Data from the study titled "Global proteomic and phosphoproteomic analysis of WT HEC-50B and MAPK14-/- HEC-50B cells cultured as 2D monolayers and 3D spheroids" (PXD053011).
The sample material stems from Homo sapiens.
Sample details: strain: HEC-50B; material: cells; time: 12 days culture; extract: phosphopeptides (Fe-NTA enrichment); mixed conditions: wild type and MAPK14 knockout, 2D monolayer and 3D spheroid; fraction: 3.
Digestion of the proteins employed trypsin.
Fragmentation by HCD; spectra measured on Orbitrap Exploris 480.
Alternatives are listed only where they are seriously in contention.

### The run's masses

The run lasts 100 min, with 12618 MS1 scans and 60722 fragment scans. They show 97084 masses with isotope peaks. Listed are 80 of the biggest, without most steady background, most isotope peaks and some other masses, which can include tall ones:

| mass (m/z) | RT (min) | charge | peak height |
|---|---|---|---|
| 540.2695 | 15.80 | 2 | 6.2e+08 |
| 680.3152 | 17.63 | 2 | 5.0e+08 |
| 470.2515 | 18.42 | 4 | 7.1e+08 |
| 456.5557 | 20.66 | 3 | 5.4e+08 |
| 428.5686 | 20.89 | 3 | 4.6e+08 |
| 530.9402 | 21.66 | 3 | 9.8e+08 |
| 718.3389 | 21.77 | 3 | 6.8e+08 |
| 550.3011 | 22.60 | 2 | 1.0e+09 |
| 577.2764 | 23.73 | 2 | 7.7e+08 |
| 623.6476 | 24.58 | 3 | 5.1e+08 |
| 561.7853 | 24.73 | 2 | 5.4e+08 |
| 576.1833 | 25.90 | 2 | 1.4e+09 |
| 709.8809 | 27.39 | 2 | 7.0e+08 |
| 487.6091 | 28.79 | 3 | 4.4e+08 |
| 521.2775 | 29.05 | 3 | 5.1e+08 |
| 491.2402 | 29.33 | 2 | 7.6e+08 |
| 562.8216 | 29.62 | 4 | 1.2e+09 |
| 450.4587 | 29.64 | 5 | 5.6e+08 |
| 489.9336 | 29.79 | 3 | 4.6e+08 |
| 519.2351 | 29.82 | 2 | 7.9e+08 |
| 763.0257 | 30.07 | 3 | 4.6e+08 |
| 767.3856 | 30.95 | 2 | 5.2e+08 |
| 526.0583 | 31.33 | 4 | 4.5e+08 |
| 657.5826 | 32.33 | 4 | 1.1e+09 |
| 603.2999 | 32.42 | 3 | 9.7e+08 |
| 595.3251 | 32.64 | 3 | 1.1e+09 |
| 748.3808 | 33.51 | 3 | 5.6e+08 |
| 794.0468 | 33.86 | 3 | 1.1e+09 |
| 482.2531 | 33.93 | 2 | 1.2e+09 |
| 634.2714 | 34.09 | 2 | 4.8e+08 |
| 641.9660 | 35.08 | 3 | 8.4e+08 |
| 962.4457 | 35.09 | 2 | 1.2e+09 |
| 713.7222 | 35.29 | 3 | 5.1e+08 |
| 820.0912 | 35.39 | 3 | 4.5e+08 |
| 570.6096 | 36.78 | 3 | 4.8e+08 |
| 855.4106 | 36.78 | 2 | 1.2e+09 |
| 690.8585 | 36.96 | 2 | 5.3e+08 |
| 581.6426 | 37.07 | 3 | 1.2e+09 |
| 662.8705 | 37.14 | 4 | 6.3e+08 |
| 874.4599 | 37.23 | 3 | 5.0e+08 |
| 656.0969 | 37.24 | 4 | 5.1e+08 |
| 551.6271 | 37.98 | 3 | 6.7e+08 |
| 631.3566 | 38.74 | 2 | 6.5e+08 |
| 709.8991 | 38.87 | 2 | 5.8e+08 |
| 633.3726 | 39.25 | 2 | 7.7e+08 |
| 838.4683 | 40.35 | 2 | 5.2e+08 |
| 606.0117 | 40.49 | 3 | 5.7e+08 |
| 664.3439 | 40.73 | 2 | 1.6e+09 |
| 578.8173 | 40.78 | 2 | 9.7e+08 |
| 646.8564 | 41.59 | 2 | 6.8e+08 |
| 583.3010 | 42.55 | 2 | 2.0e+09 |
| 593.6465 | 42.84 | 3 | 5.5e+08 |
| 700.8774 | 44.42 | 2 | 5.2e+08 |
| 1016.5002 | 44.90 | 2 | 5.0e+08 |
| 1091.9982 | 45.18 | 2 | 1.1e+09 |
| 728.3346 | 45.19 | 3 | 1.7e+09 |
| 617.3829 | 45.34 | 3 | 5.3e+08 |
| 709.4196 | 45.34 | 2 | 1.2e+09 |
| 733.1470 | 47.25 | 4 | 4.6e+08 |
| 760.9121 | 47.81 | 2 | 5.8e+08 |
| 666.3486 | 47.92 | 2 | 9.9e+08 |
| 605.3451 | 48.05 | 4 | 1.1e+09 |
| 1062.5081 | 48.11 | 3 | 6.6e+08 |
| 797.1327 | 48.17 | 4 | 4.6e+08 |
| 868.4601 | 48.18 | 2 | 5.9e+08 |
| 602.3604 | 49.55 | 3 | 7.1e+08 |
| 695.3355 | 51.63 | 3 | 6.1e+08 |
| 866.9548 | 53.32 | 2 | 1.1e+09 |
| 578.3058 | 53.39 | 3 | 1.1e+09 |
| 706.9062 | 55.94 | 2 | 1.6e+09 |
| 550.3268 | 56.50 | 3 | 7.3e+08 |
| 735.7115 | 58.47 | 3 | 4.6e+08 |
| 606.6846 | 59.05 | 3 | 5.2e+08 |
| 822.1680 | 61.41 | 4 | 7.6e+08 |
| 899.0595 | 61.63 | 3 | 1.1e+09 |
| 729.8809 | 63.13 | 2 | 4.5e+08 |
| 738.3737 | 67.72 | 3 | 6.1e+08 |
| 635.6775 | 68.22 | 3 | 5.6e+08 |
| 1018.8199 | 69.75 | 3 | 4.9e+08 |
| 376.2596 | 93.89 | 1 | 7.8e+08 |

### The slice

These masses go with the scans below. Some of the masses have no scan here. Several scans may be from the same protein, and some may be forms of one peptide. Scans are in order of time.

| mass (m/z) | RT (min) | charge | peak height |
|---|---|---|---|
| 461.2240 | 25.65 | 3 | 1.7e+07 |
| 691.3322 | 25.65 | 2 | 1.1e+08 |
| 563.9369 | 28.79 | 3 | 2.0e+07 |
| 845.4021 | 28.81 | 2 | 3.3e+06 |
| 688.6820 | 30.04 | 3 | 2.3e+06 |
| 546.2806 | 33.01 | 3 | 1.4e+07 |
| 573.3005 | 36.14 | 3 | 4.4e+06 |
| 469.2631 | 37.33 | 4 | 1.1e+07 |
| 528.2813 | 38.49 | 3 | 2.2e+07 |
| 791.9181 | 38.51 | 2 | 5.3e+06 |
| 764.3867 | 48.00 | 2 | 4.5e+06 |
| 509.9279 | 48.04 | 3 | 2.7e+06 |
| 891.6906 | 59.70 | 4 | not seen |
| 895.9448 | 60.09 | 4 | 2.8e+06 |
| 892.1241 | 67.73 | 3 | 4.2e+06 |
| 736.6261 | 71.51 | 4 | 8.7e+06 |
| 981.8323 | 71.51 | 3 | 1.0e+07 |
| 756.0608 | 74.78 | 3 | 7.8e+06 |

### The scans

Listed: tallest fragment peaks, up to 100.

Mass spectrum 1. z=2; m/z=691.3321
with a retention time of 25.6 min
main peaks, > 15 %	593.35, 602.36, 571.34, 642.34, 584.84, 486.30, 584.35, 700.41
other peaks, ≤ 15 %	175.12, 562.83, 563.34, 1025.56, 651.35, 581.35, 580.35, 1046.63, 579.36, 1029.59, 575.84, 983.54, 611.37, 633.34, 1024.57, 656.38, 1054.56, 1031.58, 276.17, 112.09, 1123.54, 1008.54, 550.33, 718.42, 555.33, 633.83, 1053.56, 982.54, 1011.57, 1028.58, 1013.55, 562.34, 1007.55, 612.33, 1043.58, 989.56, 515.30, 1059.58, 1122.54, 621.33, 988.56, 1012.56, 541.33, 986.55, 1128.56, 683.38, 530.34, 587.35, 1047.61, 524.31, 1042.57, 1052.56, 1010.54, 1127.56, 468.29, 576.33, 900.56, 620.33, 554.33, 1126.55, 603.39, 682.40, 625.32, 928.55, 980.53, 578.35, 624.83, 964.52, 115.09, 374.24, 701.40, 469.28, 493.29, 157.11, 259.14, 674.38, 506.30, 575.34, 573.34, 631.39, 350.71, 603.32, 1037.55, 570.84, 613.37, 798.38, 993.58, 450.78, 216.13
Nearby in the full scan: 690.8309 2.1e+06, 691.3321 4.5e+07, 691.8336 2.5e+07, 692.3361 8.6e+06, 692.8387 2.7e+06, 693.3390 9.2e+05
Sequences that fit: {"(+304.21)-S(+79.97)RTS(+79.97)PITR": "85%"}
From: Serine/arginine repetitive matrix protein 2 (SRRM2, Q9UQ35)
Assigned peaks:
112.09 → imm. R-NH3
157.11 → y1-H2O
175.12 → y1
259.14 → y2-NH3
276.17 → y2
468.29 → y4-H2O
469.28 → y4-NH3
486.30 → y4
530.34 → b2-H3PO4
555.33 → y5-H3PO4
631.39 → b3-H3PO4
642.34 → prec-H3PO4++
656.38 → y6-H3PO4
798.38 → b4-H3PO4
1008.54 → b6-H3PO4

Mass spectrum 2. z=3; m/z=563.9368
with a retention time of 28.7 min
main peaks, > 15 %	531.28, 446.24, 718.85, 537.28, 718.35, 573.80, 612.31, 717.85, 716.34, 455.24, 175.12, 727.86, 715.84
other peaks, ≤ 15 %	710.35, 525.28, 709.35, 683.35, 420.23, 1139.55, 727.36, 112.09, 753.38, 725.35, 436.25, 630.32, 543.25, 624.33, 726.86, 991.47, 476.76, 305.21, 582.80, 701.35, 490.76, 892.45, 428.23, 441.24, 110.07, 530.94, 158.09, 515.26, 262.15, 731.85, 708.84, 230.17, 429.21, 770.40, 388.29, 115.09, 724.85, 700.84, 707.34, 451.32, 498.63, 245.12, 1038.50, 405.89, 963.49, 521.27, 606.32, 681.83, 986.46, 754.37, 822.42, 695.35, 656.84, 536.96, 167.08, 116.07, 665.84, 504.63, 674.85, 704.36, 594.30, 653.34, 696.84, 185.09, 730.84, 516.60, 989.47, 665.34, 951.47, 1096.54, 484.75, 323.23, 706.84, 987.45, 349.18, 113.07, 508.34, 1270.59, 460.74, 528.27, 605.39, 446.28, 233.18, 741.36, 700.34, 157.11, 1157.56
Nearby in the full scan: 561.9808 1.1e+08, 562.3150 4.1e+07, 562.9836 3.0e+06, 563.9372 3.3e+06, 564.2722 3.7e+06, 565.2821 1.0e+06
Sequences that fit: {"(+304.21)-MTSERAPS(+79.97)PSSR": "99%"}
From: Serine/arginine repetitive matrix protein 2 (SRRM2, Q9UQ35)
Assigned peaks:
112.09 → imm. R-NH3
157.11 → y1-H2O
158.09 → y1-NH3
167.08 → int. PS-H2O
175.12 → y1
185.09 → int. PS
245.12 → y2-NH3
262.15 → y2
305.21 → cleaved tag
349.18 → y3
420.23 → y8-H3PO4++
428.23 → y4-H2O
429.21 → y4-NH3
436.25 → b1
446.24 → y4
455.24 → b5++
484.75 → y9-H3PO4++
490.76 → b6++
515.26 → y5-H3PO4
528.27 → y10-H3PO4++
531.28 → prec-H3PO4+++
573.80 → b8-H3PO4++
606.32 → b3-H2O
612.31 → y6-H3PO4
624.33 → b3
665.84 → b10-H3PO4++
683.35 → y7-H3PO4
753.38 → b4
892.45 → b5-NH3
963.49 → b6-NH3

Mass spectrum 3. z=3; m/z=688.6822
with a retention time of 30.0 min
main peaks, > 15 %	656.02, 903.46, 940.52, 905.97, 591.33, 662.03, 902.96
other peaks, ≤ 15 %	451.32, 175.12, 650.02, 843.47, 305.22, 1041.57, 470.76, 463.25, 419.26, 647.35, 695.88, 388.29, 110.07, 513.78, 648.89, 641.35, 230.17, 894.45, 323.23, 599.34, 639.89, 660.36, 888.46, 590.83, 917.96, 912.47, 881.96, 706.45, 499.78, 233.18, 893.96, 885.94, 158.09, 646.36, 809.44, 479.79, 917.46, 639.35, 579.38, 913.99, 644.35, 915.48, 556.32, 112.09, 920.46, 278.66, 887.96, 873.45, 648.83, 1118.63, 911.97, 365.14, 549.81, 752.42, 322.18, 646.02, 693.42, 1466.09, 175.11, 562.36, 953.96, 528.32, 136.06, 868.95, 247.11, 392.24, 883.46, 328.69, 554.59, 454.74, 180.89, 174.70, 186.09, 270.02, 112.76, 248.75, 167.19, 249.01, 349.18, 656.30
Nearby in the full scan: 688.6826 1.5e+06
Sequences that fit: {"(+304.21)-NHSGS(+79.97)RTPPVALNSSR": "75%", "(+304.21)-NHS(+79.97)GSRTPPVALNSSR": "20%"}
From: Serine/arginine repetitive matrix protein 2 (SRRM2, Q9UQ35)
Assigned peaks (best match):
110.07 → imm. H
112.09 → imm. R-NH3
158.09 → y1-NH3
175.12 → y1
278.66 → b2++
305.22 → cleaved tag
322.18 → b3++
349.18 → y3
419.26 → b1
463.25 → b6-H3PO4++
470.76 → y9++
513.78 → b7-H3PO4++
528.32 → a2
556.32 → b2
599.34 → y11++
647.35 → y6
656.02 → prec-H3PO4+++
660.36 → b10-H3PO4++
695.88 → b11-H3PO4++
752.42 → b12-H3PO4++
809.44 → b13-H3PO4++
843.47 → y8
940.52 → y9
1041.57 → y10

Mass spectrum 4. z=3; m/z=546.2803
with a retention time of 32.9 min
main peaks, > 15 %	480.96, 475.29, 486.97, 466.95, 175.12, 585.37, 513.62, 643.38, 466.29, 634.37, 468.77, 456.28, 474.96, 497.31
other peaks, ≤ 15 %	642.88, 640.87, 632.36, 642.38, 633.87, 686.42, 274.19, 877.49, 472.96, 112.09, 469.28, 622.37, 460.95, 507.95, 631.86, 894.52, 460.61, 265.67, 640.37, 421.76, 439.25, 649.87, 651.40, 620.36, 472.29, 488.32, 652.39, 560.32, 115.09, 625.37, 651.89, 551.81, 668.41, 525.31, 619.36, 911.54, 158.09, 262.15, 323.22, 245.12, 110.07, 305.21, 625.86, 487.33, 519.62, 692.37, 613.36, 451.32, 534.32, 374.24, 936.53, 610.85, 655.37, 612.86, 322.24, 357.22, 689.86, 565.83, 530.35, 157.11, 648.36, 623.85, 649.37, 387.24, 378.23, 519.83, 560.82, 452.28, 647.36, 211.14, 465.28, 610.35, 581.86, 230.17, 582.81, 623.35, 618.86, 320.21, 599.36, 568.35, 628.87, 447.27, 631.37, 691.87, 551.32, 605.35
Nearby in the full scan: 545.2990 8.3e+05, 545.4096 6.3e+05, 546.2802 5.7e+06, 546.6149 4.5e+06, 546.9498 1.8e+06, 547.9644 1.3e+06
Sequences that fit: {"(+304.21)-S(+79.97)RS(+79.97)RTPLISR": "50%", "(+304.21)-S(+79.97)RSRT(+79.97)PLISR": "50%"}
From: Serine/arginine repetitive matrix protein 2 (SRRM2, Q9UQ35)
Assigned peaks (best match):
112.09 → imm. R-NH3
157.11 → y1-H2O
158.09 → y1-NH3
175.12 → y1
245.12 → y2-NH3
262.15 → y2
265.67 → b2-H3PO4++
305.21 → cleaved tag
357.22 → y3-H2O
421.76 → y7++
456.28 → y8-H3PO4++
488.32 → y4
513.62 → prec-H3PO4+++
534.32 → y9-H3PO4++
568.35 → y5-NH3
582.81 → b7-H3PO4++
585.37 → y5
668.41 → y6-H2O
686.42 → y6
911.54 → y8-H3PO4

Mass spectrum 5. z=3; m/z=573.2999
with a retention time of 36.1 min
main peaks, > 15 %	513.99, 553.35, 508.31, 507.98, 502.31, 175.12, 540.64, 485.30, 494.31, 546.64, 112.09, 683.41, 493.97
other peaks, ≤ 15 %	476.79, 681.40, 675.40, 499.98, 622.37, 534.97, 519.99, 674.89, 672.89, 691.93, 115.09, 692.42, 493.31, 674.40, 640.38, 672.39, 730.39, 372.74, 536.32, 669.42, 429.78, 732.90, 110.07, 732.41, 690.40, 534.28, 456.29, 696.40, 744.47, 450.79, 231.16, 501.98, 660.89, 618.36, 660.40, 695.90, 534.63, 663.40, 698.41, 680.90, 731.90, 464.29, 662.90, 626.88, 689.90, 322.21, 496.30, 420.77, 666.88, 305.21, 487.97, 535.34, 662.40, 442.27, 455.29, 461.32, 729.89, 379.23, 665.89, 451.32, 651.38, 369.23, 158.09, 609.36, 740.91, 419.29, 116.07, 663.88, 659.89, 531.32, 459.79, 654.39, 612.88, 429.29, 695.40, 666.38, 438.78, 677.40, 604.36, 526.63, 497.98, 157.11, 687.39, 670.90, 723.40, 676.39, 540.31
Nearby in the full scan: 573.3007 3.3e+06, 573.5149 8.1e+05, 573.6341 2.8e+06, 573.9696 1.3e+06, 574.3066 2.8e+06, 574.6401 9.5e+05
Sequences that fit: {"(+304.21)-RS(+79.97)LTRS(+79.97)PPAIR": "75%", "(+304.21)-RSLT(+79.97)RS(+79.97)PPAIR": "20%"}
From: Serine/arginine repetitive matrix protein 2 (SRRM2, Q9UQ35)
Assigned peaks (best match):
112.09 → imm. R-NH3
157.11 → y1-H2O
158.09 → y1-NH3
175.12 → y1
231.16 → b1++
305.21 → cleaved tag
322.21 → b3-H3PO4++
372.74 → b4-H3PO4++
379.23 → int. PPAI
450.79 → b5-H3PO4++
456.29 → y4
461.32 → b1
534.28 → b6-H3PO4++
536.32 → y5-NH3
540.64 → prec-H3PO4+++
553.35 → y5
622.37 → y6-H3PO4
744.47 → b4-H3PO4

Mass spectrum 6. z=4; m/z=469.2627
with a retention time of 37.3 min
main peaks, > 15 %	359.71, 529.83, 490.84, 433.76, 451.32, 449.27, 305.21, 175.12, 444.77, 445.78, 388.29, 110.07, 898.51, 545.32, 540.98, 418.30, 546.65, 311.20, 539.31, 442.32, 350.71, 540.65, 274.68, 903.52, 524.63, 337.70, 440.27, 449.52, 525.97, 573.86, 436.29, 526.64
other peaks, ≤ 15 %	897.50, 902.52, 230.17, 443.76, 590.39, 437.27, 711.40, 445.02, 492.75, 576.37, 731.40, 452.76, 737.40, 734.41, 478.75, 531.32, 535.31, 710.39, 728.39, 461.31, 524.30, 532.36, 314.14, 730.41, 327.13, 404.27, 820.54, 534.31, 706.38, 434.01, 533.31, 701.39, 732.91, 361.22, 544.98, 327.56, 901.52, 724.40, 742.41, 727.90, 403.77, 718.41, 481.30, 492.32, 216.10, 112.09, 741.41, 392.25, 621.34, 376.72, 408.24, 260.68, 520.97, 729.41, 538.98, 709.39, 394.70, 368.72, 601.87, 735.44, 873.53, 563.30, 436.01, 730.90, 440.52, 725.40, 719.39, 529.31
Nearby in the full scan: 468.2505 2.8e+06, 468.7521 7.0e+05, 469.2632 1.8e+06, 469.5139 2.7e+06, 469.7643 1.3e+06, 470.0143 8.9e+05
Sequences that fit: {"(+304.21)-SRTS(+79.97)PAPWK(+304.21)R": "90%", "(+304.21)-SRT(+79.97)SPAPWK(+304.21)R": "10%"}
From: Serine/arginine repetitive matrix protein 2 (SRRM2, Q9UQ35)
Assigned peaks (best match):
112.09 → imm. R-NH3
175.12 → y1
274.68 → b2++
305.21 → cleaved tag
359.71 → b4-H3PO4++
392.25 → b1
408.24 → b5-H3PO4++
437.27 → y4-NH3++
443.76 → b6-H3PO4++
444.77 → prec-H3PO4++++
445.02 → prec-H3PO4++++ iso1
445.78 → y4++
481.30 → y5++
492.75 → b6++
529.83 → y6++
531.32 → b2-NH3
590.39 → y2-NH3
873.53 → y4-NH3

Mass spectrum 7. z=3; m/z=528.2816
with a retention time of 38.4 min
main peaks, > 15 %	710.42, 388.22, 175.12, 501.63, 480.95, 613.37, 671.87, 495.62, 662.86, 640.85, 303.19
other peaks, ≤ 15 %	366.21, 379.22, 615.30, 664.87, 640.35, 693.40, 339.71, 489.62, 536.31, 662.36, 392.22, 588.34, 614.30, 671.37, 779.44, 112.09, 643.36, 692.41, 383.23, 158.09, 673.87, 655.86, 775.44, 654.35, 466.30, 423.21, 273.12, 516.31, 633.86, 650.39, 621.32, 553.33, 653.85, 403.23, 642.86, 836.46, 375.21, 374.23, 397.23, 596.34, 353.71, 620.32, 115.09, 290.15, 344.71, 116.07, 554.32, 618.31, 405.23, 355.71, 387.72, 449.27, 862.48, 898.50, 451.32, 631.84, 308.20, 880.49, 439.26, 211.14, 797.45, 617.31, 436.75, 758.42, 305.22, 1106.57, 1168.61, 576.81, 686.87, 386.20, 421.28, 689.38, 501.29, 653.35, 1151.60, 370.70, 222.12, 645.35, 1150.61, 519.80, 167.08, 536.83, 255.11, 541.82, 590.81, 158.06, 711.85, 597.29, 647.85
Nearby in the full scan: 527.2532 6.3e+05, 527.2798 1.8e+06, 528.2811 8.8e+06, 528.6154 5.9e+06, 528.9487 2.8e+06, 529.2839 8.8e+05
Sequences that fit: {"(+304.21)-SGRTS(+79.97)PPLLDR": "90%", "(+304.21)-SGRT(+79.97)SPPLLDR": "10%"}
From: Serine/arginine repetitive matrix protein 2 (SRRM2, Q9UQ35)
Assigned peaks (best match):
112.09 → imm. R-NH3
158.09 → y1-NH3
175.12 → y1
211.14 → int. PL
273.12 → y2-NH3
290.15 → y2
303.19 → b3++
305.22 → cleaved tag
308.20 → int. PPL
344.71 → b4-H2O++
353.71 → b4++
355.71 → y6++
386.20 → y3-NH3
388.22 → b5-H3PO4++
403.23 → y3
421.28 → int. PPLL
436.75 → b6-H3PO4++
439.26 → int. PLLD
449.27 → b2
495.62 → prec-H3PO4+++
516.31 → y4
536.31 → int. PPLLD
541.82 → b8-H3PO4++
588.34 → b3-NH3
590.81 → b8++
596.34 → y5-NH3
613.37 → y5
689.38 → b4-NH3
692.41 → y6-H2O
693.40 → y6-NH3
710.42 → y6
775.44 → b5-H3PO4
779.44 → y7-H3PO4
880.49 → y8-H3PO4

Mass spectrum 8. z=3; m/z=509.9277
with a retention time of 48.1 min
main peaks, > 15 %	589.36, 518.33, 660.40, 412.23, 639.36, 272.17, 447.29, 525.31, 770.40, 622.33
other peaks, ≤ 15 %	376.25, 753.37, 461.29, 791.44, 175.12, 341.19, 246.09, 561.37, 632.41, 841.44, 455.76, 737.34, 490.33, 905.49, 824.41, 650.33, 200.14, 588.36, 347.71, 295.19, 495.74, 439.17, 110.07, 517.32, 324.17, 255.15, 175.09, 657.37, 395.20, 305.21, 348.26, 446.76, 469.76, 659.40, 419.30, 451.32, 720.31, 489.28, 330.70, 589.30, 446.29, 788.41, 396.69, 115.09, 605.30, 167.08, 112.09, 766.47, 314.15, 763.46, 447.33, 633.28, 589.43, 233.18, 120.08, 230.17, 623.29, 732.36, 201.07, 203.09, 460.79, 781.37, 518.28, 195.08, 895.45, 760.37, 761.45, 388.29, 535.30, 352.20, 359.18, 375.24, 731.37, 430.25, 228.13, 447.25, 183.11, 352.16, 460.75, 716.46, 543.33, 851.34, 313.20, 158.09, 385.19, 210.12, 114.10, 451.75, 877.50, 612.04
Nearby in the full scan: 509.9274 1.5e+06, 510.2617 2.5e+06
Sequences that fit: {"(+304.21)-AAAAAMNLAS(+79.97)PR": "99%"}
From: Serine/arginine repetitive matrix protein 2 (SRRM2, Q9UQ35)
Assigned peaks:
112.09 → imm. R-NH3
158.09 → y1-NH3
175.09 → int. AM-CO
175.12 → y1
200.14 → int. NL-CO
203.09 → int. AM
228.13 → int. NL
246.09 → int. MN
255.15 → y2-NH3
272.17 → y2
305.21 → cleaved tag
341.19 → y3-H3PO4
348.26 → a1
359.18 → int. MNL
376.25 → b1
412.23 → y4-H3PO4
419.30 → a2
439.17 → y3
447.29 → b2
490.33 → a3
518.33 → b3
525.31 → y5-H3PO4
561.37 → a4
589.36 → b4
623.29 → y5
632.41 → a5
639.36 → y6-H3PO4
660.40 → b5
720.31 → y6-NH3
737.34 → y6
770.40 → y7-H3PO4
791.44 → b6
841.44 → y8-H3PO4
851.34 → y7-NH3

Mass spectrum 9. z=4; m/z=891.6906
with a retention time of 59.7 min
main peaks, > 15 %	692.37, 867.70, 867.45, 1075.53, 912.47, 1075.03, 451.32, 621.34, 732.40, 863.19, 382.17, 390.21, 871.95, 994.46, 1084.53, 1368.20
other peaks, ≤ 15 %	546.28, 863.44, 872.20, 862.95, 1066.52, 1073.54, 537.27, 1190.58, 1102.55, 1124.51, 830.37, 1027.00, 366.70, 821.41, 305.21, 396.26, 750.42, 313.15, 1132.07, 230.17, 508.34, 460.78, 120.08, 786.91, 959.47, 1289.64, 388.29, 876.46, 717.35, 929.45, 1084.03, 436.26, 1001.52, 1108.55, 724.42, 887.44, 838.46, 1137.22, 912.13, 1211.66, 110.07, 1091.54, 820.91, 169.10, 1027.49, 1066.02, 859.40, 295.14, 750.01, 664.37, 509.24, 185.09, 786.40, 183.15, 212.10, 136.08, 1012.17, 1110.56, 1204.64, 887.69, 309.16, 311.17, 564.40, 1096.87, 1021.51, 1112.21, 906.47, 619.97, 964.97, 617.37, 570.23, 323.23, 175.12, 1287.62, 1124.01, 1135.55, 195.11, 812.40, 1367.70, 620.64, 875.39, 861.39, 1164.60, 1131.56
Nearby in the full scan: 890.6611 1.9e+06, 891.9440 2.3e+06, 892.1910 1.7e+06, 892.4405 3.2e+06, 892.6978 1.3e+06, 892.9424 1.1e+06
Sequences that fit: {"(+304.21)-MGQAPSQSLLPPAQDQPRS(+79.97)PVPSAFSDQSR": "90%"}
From: Serine/arginine repetitive matrix protein 2 (SRRM2, Q9UQ35)
Assigned peaks:
120.08 → imm. F
175.12 → y1
295.14 → int. PSQ-H2O
305.21 → cleaved tag
313.15 → int. PSQ
390.21 → y3
436.26 → b1
509.24 → int. PPAQD
621.34 → b3
664.37 → a4
692.37 → b4
820.91 → y15-H3PO4++
821.41 → y15-H3PO4++ iso1
861.39 → y15-NH3++
876.46 → b6
887.44 → prec-NH3++++
887.69 → prec-NH3++++ iso1
994.46 → y9
1073.54 → b8-H2O
1075.03 → y20-H3PO4++
1075.53 → y10-H2O
1091.54 → b8
1124.01 → y20++
1124.51 → y20++ iso1
1131.56 → y21-H3PO4++
1132.07 → y21-H3PO4++ iso1
1190.58 → y11
1204.64 → b9

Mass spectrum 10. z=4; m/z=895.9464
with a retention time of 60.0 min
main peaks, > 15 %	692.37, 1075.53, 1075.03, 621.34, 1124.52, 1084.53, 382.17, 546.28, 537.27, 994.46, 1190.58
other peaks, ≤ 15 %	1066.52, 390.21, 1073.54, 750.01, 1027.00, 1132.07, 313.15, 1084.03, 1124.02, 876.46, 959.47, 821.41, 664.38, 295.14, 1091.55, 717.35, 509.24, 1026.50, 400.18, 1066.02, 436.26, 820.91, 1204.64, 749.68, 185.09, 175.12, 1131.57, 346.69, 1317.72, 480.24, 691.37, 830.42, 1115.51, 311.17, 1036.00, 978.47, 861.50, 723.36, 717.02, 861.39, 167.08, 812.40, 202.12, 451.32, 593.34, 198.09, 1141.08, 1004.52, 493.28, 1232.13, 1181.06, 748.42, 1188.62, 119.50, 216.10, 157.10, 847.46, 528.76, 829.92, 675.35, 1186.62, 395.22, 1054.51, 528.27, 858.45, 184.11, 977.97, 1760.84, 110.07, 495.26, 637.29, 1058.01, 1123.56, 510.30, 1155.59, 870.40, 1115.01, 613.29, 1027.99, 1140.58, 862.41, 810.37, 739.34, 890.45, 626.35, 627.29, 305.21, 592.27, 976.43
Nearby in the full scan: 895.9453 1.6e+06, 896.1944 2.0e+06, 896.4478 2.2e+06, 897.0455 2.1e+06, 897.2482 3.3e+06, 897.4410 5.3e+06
Sequences that fit: {"(+304.21)-MGQAPS(+79.97)QSLLPP(+15.99)AQDQPRSPVPSAFSDQSR at M+1": "40%", "(+304.21)-MGQAPS(+79.97)QSLLP(+15.99)PAQDQPRSPVPSAFSDQSR at M+1": "40%", "(+304.21)-MGQAPS(+79.97)QSLLPPAQDQP(+15.99)RSPVPSAFSDQSR at M+1": "5%"}
From: Serine/arginine repetitive matrix protein 2 (SRRM2, Q9UQ35)
Assigned peaks (best match):
157.10 → int. P(+15.99)A-CO
175.12 → y1
185.09 → int. P(+15.99)A
198.09 → int. QS-H2O
216.10 → int. QS
305.21 → cleaved tag
313.15 → int. P(+15.99)AQ
390.21 → y3
436.26 → b1
493.28 → b2
592.27 → y5
593.34 → a3
621.34 → b3
664.38 → a4
675.35 → b4-NH3
692.37 → b4
717.35 → y13++
739.34 → y6
810.37 → y7
820.91 → y15-H2O++
821.41 → y15-NH3++
829.92 → y15++
830.42 → y15++ iso1
858.45 → b6-H3PO4
977.97 → y18-H2O++
978.47 → y18-NH3++
994.46 → y9
1073.54 → b8-H3PO4
1075.53 → y10-H2O
1186.62 → b9-H3PO4
1190.58 → y11

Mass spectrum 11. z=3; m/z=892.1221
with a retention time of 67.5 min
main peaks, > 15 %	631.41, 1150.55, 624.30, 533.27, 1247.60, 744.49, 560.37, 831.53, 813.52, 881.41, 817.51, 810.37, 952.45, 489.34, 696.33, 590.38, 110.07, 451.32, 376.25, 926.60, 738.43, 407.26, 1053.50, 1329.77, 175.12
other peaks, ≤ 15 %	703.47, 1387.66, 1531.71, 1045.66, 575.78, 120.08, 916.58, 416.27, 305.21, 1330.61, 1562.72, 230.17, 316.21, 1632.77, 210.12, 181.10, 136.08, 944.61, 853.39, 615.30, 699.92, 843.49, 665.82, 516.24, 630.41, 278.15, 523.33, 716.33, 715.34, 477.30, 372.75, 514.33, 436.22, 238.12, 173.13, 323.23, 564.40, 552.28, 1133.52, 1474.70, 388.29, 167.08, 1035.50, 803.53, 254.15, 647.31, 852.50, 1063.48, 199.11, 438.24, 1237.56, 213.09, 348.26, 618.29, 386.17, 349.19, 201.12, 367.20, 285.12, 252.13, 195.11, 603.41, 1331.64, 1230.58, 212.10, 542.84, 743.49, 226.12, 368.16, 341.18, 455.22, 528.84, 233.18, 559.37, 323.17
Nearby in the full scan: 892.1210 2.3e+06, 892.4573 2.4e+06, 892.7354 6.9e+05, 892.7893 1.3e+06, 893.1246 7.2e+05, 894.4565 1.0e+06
Sequences that fit: {"(+304.21)-ALAALSLTGSGT(+79.97)PPTAANYPSSSR": "60%", "(+304.21)-ALAALSLTGS(+79.97)GTPPTAANYPSSSR": "35%"}
From: Serine/arginine repetitive matrix protein 2 (SRRM2, Q9UQ35)
Assigned peaks (best match):
136.08 → imm. Y
173.13 → int. LS-CO
175.12 → y1
181.10 → int. PT-H2O
195.11 → int. PP
199.11 → int. PT
201.12 → int. LS
305.21 → cleaved tag
341.18 → int. PTAA
348.26 → a1
349.19 → y3
367.20 → int. PPTA
376.25 → b1
436.22 → y4
438.24 → int. PPTAA
455.22 → int. PTAAN
489.34 → b2
516.24 → y5-NH3
533.27 → y5
552.28 → int. PPTAAN
560.37 → b3
575.78 → y11++
603.41 → a4
615.30 → y12-H2O++
618.29 → int. PTAANY
624.30 → y12++
631.41 → b4
665.82 → y13-H3PO4++
696.33 → y6
744.49 → b5
803.53 → a6
810.37 → y7
813.52 → b6-H2O
831.53 → b6
881.41 → y8
926.60 → b7-H2O
944.61 → b7
952.45 → y9
1035.50 → y10-H2O
1045.66 → b8
1053.50 → y10
1133.52 → y11-NH3
1150.55 → y11
1230.58 → y12-NH3
1247.60 → y12
1329.77 → b12-H3PO4
1387.66 → y14-H3PO4
1474.70 → y15-H3PO4
1531.71 → y16-H3PO4
1632.77 → y17-H3PO4

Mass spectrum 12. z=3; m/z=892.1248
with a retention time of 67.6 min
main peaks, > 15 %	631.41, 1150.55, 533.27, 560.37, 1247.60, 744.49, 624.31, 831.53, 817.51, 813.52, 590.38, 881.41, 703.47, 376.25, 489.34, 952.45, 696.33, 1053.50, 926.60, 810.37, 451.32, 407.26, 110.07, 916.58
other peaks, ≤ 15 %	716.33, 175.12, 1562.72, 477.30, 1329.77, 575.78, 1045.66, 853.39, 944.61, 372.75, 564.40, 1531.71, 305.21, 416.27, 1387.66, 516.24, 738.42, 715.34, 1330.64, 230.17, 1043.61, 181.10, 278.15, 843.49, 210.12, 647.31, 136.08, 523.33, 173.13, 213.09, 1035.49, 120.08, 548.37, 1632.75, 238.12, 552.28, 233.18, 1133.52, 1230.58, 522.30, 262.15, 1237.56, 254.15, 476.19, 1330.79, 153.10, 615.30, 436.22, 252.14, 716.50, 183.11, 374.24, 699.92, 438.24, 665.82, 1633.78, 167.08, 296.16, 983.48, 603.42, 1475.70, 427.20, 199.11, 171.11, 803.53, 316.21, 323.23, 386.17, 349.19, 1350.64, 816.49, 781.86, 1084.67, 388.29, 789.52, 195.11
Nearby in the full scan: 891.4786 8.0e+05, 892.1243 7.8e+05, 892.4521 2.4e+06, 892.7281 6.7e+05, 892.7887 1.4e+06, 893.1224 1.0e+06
Sequences that fit: {"(+304.21)-ALAALSLTGSGT(+79.97)PPTAANYPSSSR": "75%", "(+304.21)-ALAALSLTGS(+79.97)GTPPTAANYPSSSR": "10%"}
From: Serine/arginine repetitive matrix protein 2 (SRRM2, Q9UQ35)
Assigned peaks (best match):
136.08 → imm. Y
171.11 → int. PT-CO
175.12 → y1
181.10 → int. PT-H2O
195.11 → int. PP
199.11 → int. PT
262.15 → y2
278.15 → int. PPT-H2O
296.16 → int. PPT
305.21 → cleaved tag
349.19 → y3
376.25 → b1
436.22 → y4
438.24 → int. PPTAA
489.34 → b2
516.24 → y5-NH3
533.27 → y5
552.28 → int. PPTAAN
560.37 → b3
575.78 → y11++
603.42 → a4
615.30 → y12-H2O++
624.31 → y12++
631.41 → b4
665.82 → y13-H3PO4++
696.33 → y6
716.50 → a5
744.49 → b5
803.53 → a6
810.37 → y7
813.52 → b6-H2O
831.53 → b6
881.41 → y8
926.60 → b7-H2O
944.61 → b7
952.45 → y9
1035.49 → y10-H2O
1045.66 → b8
1053.50 → y10
1084.67 → b9-H2O
1133.52 → y11-NH3
1150.55 → y11
1230.58 → y12-NH3
1247.60 → y12
1329.77 → b12-H3PO4
1330.64 → y13-H3PO4
1387.66 → y14-H3PO4
1531.71 → y16-H3PO4
1632.75 → y17-H3PO4

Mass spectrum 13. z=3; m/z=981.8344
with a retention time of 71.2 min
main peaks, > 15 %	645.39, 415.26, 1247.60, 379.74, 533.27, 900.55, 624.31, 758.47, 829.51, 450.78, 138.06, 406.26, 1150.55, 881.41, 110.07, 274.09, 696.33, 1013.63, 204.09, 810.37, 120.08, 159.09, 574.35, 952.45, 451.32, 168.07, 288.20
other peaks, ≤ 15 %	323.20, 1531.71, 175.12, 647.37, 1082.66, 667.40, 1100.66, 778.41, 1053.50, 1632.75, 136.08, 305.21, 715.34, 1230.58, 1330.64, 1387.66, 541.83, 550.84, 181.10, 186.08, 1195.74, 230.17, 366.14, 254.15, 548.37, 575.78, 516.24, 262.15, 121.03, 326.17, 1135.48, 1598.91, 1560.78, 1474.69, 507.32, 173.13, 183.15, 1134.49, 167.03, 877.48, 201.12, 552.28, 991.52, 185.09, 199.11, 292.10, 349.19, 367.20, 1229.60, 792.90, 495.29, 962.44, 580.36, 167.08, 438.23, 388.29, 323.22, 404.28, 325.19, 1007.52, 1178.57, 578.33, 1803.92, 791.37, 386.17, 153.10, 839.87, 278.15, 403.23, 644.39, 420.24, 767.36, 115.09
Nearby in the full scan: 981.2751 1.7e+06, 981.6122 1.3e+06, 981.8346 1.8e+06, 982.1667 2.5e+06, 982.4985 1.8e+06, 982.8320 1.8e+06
Sequences that fit: {"(+304.21)-TPAALAALSLTGSGT(+79.97)PPTAANYPSSSR": "90%", "(+304.21)-TPAALAALSLTGS(+79.97)GTPPTAANYPSSSR": "10%"}
From: Serine/arginine repetitive matrix protein 2 (SRRM2, Q9UQ35)
Assigned peaks (best match):
136.08 → imm. Y
167.08 → int. PS-H2O
173.13 → int. LS-CO
175.12 → y1
181.10 → int. PT-H2O
185.09 → int. PS
199.11 → int. PT
201.12 → int. LS
262.15 → y2
305.21 → cleaved tag
349.19 → y3
367.20 → int. PPTA
406.26 → b1
438.23 → int. PPTAA
495.29 → int. PAALAA
516.24 → y5-NH3
533.27 → y5
552.28 → int. PPTAAN
574.35 → b3
575.78 → y11++
624.31 → y12++
645.39 → b4
696.33 → y6
758.47 → b5
810.37 → y7
829.51 → b6
881.41 → y8
900.55 → b7
952.45 → y9
1013.63 → b8
1053.50 → y10
1082.66 → b9-H2O
1100.66 → b9
1150.55 → y11
1195.74 → b10-H2O
1229.60 → y12-H2O
1230.58 → y12-NH3
1247.60 → y12
1330.64 → y13-H3PO4
1387.66 → y14-H3PO4
1474.69 → y15-H3PO4
1531.71 → y16-H3PO4
1598.91 → b15-H3PO4
1632.75 → y17-H3PO4

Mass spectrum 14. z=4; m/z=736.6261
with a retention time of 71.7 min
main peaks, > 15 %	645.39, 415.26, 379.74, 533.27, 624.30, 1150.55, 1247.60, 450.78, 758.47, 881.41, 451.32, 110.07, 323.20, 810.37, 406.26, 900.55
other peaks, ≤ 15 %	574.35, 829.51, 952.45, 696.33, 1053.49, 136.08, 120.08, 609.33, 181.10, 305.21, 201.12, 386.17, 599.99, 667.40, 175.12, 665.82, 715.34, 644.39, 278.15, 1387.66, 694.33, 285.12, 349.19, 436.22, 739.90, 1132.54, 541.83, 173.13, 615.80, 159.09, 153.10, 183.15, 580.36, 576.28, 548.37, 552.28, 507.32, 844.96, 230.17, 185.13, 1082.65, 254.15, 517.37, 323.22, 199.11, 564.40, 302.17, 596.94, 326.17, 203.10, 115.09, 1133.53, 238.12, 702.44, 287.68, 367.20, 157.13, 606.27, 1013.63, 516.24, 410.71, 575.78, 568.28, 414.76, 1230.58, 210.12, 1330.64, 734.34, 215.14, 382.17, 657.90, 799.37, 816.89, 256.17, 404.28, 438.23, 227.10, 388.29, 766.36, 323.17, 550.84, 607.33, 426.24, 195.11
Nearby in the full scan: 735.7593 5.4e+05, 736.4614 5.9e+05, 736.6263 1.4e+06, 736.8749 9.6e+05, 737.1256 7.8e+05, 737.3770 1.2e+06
The same neutral mass as scan 13, at another charge and at about the same time. Shared peaks include that scan's y7, y8, y9, y10, y11, y11++, y12 and y12++.
Sequences that fit: {"(+304.21)-TPAALAALSLTGSGT(+79.97)PPTAANYPSSSR": "98%"}
From: Serine/arginine repetitive matrix protein 2 (SRRM2, Q9UQ35)
Assigned peaks:
136.08 → imm. Y
157.13 → int. AL-CO
173.13 → int. LS-CO
175.12 → y1
181.10 → int. PT-H2O
185.13 → int. AL
195.11 → int. PP
199.11 → int. PT
201.12 → int. LS
215.14 → int. LT
256.17 → int. AAL
302.17 → int. SLT
305.21 → cleaved tag
349.19 → y3
367.20 → int. PPTA
406.26 → b1
436.22 → y4
438.23 → int. PPTAA
516.24 → y5-NH3
533.27 → y5
552.28 → int. PPTAAN
574.35 → b3
575.78 → y11++
576.28 → y11++ iso1
615.80 → y12-NH3++
624.30 → y12++
645.39 → b4
665.82 → y13-H3PO4++
694.33 → y14-H3PO4++
696.33 → y6
758.47 → b5
766.36 → y16-H3PO4++
810.37 → y7
816.89 → y17-H3PO4++
829.51 → b6
881.41 → y8
900.55 → b7
952.45 → y9
1013.63 → b8
1053.49 → y10
1082.65 → b9-H2O
1132.54 → y11-H2O
1133.53 → y11-NH3
1150.55 → y11
1230.58 → y12-NH3
1247.60 → y12
1330.64 → y13-H3PO4
1387.66 → y14-H3PO4

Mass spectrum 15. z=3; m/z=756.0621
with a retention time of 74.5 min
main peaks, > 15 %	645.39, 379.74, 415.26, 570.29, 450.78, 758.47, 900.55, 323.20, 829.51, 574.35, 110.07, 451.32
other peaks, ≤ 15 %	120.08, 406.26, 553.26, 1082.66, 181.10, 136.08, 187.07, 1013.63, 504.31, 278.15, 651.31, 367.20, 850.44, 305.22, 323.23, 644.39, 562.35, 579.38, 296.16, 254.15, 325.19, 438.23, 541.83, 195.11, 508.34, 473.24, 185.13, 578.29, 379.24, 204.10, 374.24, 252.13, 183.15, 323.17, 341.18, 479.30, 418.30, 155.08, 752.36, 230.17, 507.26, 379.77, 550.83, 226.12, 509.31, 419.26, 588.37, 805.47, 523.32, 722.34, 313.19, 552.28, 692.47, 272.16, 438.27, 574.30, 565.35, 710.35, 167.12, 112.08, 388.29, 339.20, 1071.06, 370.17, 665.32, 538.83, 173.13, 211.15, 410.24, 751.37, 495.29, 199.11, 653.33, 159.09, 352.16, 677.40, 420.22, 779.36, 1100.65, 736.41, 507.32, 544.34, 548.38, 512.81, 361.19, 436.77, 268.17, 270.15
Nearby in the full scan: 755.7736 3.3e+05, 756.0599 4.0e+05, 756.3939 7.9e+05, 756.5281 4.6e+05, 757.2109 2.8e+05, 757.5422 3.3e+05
Compared with scan 14, the neutral mass is about 677.31 Da lighter. The peaks in common include that scan's b1, b3, b4, b5, b6, b7 and b8. Shifted by that mass: that scan's y8 to 204.10 (y2 here), y11 to 473.24 (y5 here), y12 to 570.29 (y6 here).
Sequences that fit: {"(+304.21)-TPAALAALSLTGSGT(+79.97)PPTAAN": "50%", "(+304.21)-TPAALAALSLT(+79.97)GSGTPPTAAN": "30%", "(+304.21)-TPAALAALSLTGS(+79.97)GTPPTAAN": "10%", "(+304.21)-TPAALAALS(+79.97)LTGSGTPPTAAN": "5%"}
From: Serine/arginine repetitive matrix protein 2 (SRRM2, Q9UQ35)
Assigned peaks (best match):
187.07 → y2-NH3
204.10 → y2
252.13 → int. PTA-H2O
254.15 → int. ALS-H2O
270.15 → int. PTA
272.16 → int. ALS
278.15 → int. PPT-H2O
296.16 → int. PPT
305.22 → cleaved tag
341.18 → int. PTAA
367.20 → int. PPTA
406.26 → b1
438.23 → int. PPTAA
473.24 → y5
495.29 → int. PAALAA
552.28 → y6-H2O
553.26 → y6-NH3
570.29 → y6
574.35 → b3
645.39 → b4
653.33 → y7-H3PO4
710.35 → y8-H3PO4
758.47 → b5
829.51 → b6
900.55 → b7
1013.63 → b8
1082.66 → b9-H2O
1100.65 → b9

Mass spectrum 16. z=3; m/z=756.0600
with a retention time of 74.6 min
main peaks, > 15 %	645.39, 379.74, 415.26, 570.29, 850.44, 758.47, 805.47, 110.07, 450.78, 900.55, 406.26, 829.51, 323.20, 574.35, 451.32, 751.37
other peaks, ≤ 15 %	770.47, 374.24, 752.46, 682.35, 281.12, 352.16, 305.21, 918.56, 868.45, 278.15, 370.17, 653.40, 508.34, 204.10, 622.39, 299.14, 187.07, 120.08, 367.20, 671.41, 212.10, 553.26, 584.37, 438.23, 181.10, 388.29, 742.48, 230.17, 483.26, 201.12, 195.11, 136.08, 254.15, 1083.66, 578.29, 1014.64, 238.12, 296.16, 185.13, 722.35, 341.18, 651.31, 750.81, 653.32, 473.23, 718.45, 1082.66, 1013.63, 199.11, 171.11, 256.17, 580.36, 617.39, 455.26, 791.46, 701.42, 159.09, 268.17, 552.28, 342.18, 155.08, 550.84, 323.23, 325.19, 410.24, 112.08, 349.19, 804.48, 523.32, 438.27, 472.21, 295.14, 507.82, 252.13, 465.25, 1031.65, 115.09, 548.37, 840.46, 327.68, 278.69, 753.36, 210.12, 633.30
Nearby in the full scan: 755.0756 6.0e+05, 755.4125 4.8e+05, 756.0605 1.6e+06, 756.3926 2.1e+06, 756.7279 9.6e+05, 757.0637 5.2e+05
Relative to scan 14, the neutral mass is about 677.32 Da lighter. The peaks in common include that scan's b1, b3, b4, b5, b6, b7 and b8. Shifted by that mass: scan 14's y8 to 204.10 (y2 here), y11 to 473.23 (y5 here), y12 to 570.29 (y6 here).
Sequences that fit: {"(+304.21)-TPAALAALSLTGSGT(+79.97)PPTAAN": "85%", "(+304.21)-TPAALAALSLTGS(+79.97)GTPPTAAN": "5%"}
From: Serine/arginine repetitive matrix protein 2 (SRRM2, Q9UQ35)
Assigned peaks (best match):
187.07 → y2-NH3
204.10 → y2
256.17 → int. AAL
278.15 → int. PPT-H2O
296.16 → int. PPT
305.21 → cleaved tag
341.18 → int. PTAA
367.20 → int. PPTA
406.26 → b1
438.23 → int. PPTAA
473.23 → y5
552.28 → y6-H2O
553.26 → y6-NH3
570.29 → y6
574.35 → b3
617.39 → a4
645.39 → b4
653.32 → y7-H3PO4
758.47 → b5
829.51 → b6
900.55 → b7
1013.63 → b8
1014.64 → b8 iso1
1082.66 → b9-H2O
1083.66 → b9-H2O iso1

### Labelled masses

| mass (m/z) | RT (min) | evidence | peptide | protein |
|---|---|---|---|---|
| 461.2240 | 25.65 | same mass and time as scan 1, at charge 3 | (+304.21)-S(+79.97)RTS(+79.97)PITR | SRRM2 |
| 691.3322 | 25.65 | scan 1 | (+304.21)-S(+79.97)RTS(+79.97)PITR | SRRM2 |
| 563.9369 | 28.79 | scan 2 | (+304.21)-MTSERAPS(+79.97)PSSR | SRRM2 |
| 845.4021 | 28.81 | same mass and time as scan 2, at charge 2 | (+304.21)-MTSERAPS(+79.97)PSSR | SRRM2 |
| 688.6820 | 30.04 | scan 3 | (+304.21)-NHSGS(+79.97)RTPPVALNSSR (site uncertain) | SRRM2 |
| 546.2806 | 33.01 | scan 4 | (+304.21)-S(+79.97)RS(+79.97)RTPLISR (site uncertain) | SRRM2 |
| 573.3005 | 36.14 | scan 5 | (+304.21)-RS(+79.97)LTRS(+79.97)PPAIR (site uncertain) | SRRM2 |
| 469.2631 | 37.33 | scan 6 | (+304.21)-SRTS(+79.97)PAPWK(+304.21)R (site uncertain) | SRRM2 |
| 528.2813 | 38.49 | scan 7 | (+304.21)-SGRTS(+79.97)PPLLDR (site uncertain) | SRRM2 |
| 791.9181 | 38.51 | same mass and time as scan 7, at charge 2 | (+304.21)-SGRTS(+79.97)PPLLDR (site uncertain) | SRRM2 |
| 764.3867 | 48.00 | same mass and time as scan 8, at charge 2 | (+304.21)-AAAAAMNLAS(+79.97)PR | SRRM2 |
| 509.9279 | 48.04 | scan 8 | (+304.21)-AAAAAMNLAS(+79.97)PR | SRRM2 |
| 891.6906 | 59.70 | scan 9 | (+304.21)-MGQAPSQSLLPPAQDQPRS(+79.97)PVPSAFSDQSR | SRRM2 |
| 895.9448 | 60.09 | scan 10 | (+304.21)-MGQAPS(+79.97)QSLLPP(+15.99)AQDQPRSPVPSAFSDQSR at M+1 (site uncertain) | SRRM2 |
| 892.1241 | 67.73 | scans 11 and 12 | (+304.21)-ALAALSLTGSGT(+79.97)PPTAANYPSSSR (site uncertain) | SRRM2 |
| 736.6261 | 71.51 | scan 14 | (+304.21)-TPAALAALSLTGSGT(+79.97)PPTAANYPSSSR | SRRM2 |
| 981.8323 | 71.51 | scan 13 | (+304.21)-TPAALAALSLTGSGT(+79.97)PPTAANYPSSSR (site uncertain) | SRRM2 |
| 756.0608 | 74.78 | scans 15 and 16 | (+304.21)-TPAALAALSLTGSGT(+79.97)PPTAAN (site uncertain) | SRRM2 |

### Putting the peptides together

- Scans 1, 2, 3, 4, 5, 6, 7, 8, 9, 10, 11, 12, 13, 14, 15 and 16: 12 peptides of Serine/arginine repetitive matrix protein 2 (SRRM2, Q9UQ35). These scans cover residues 1854-1863, 1876-1885, 1972-1979, 2066-2076, 2098-2113, 2263-2274, 2302-2328, 2394-2404 and 2419-2460 of its 2752 residues.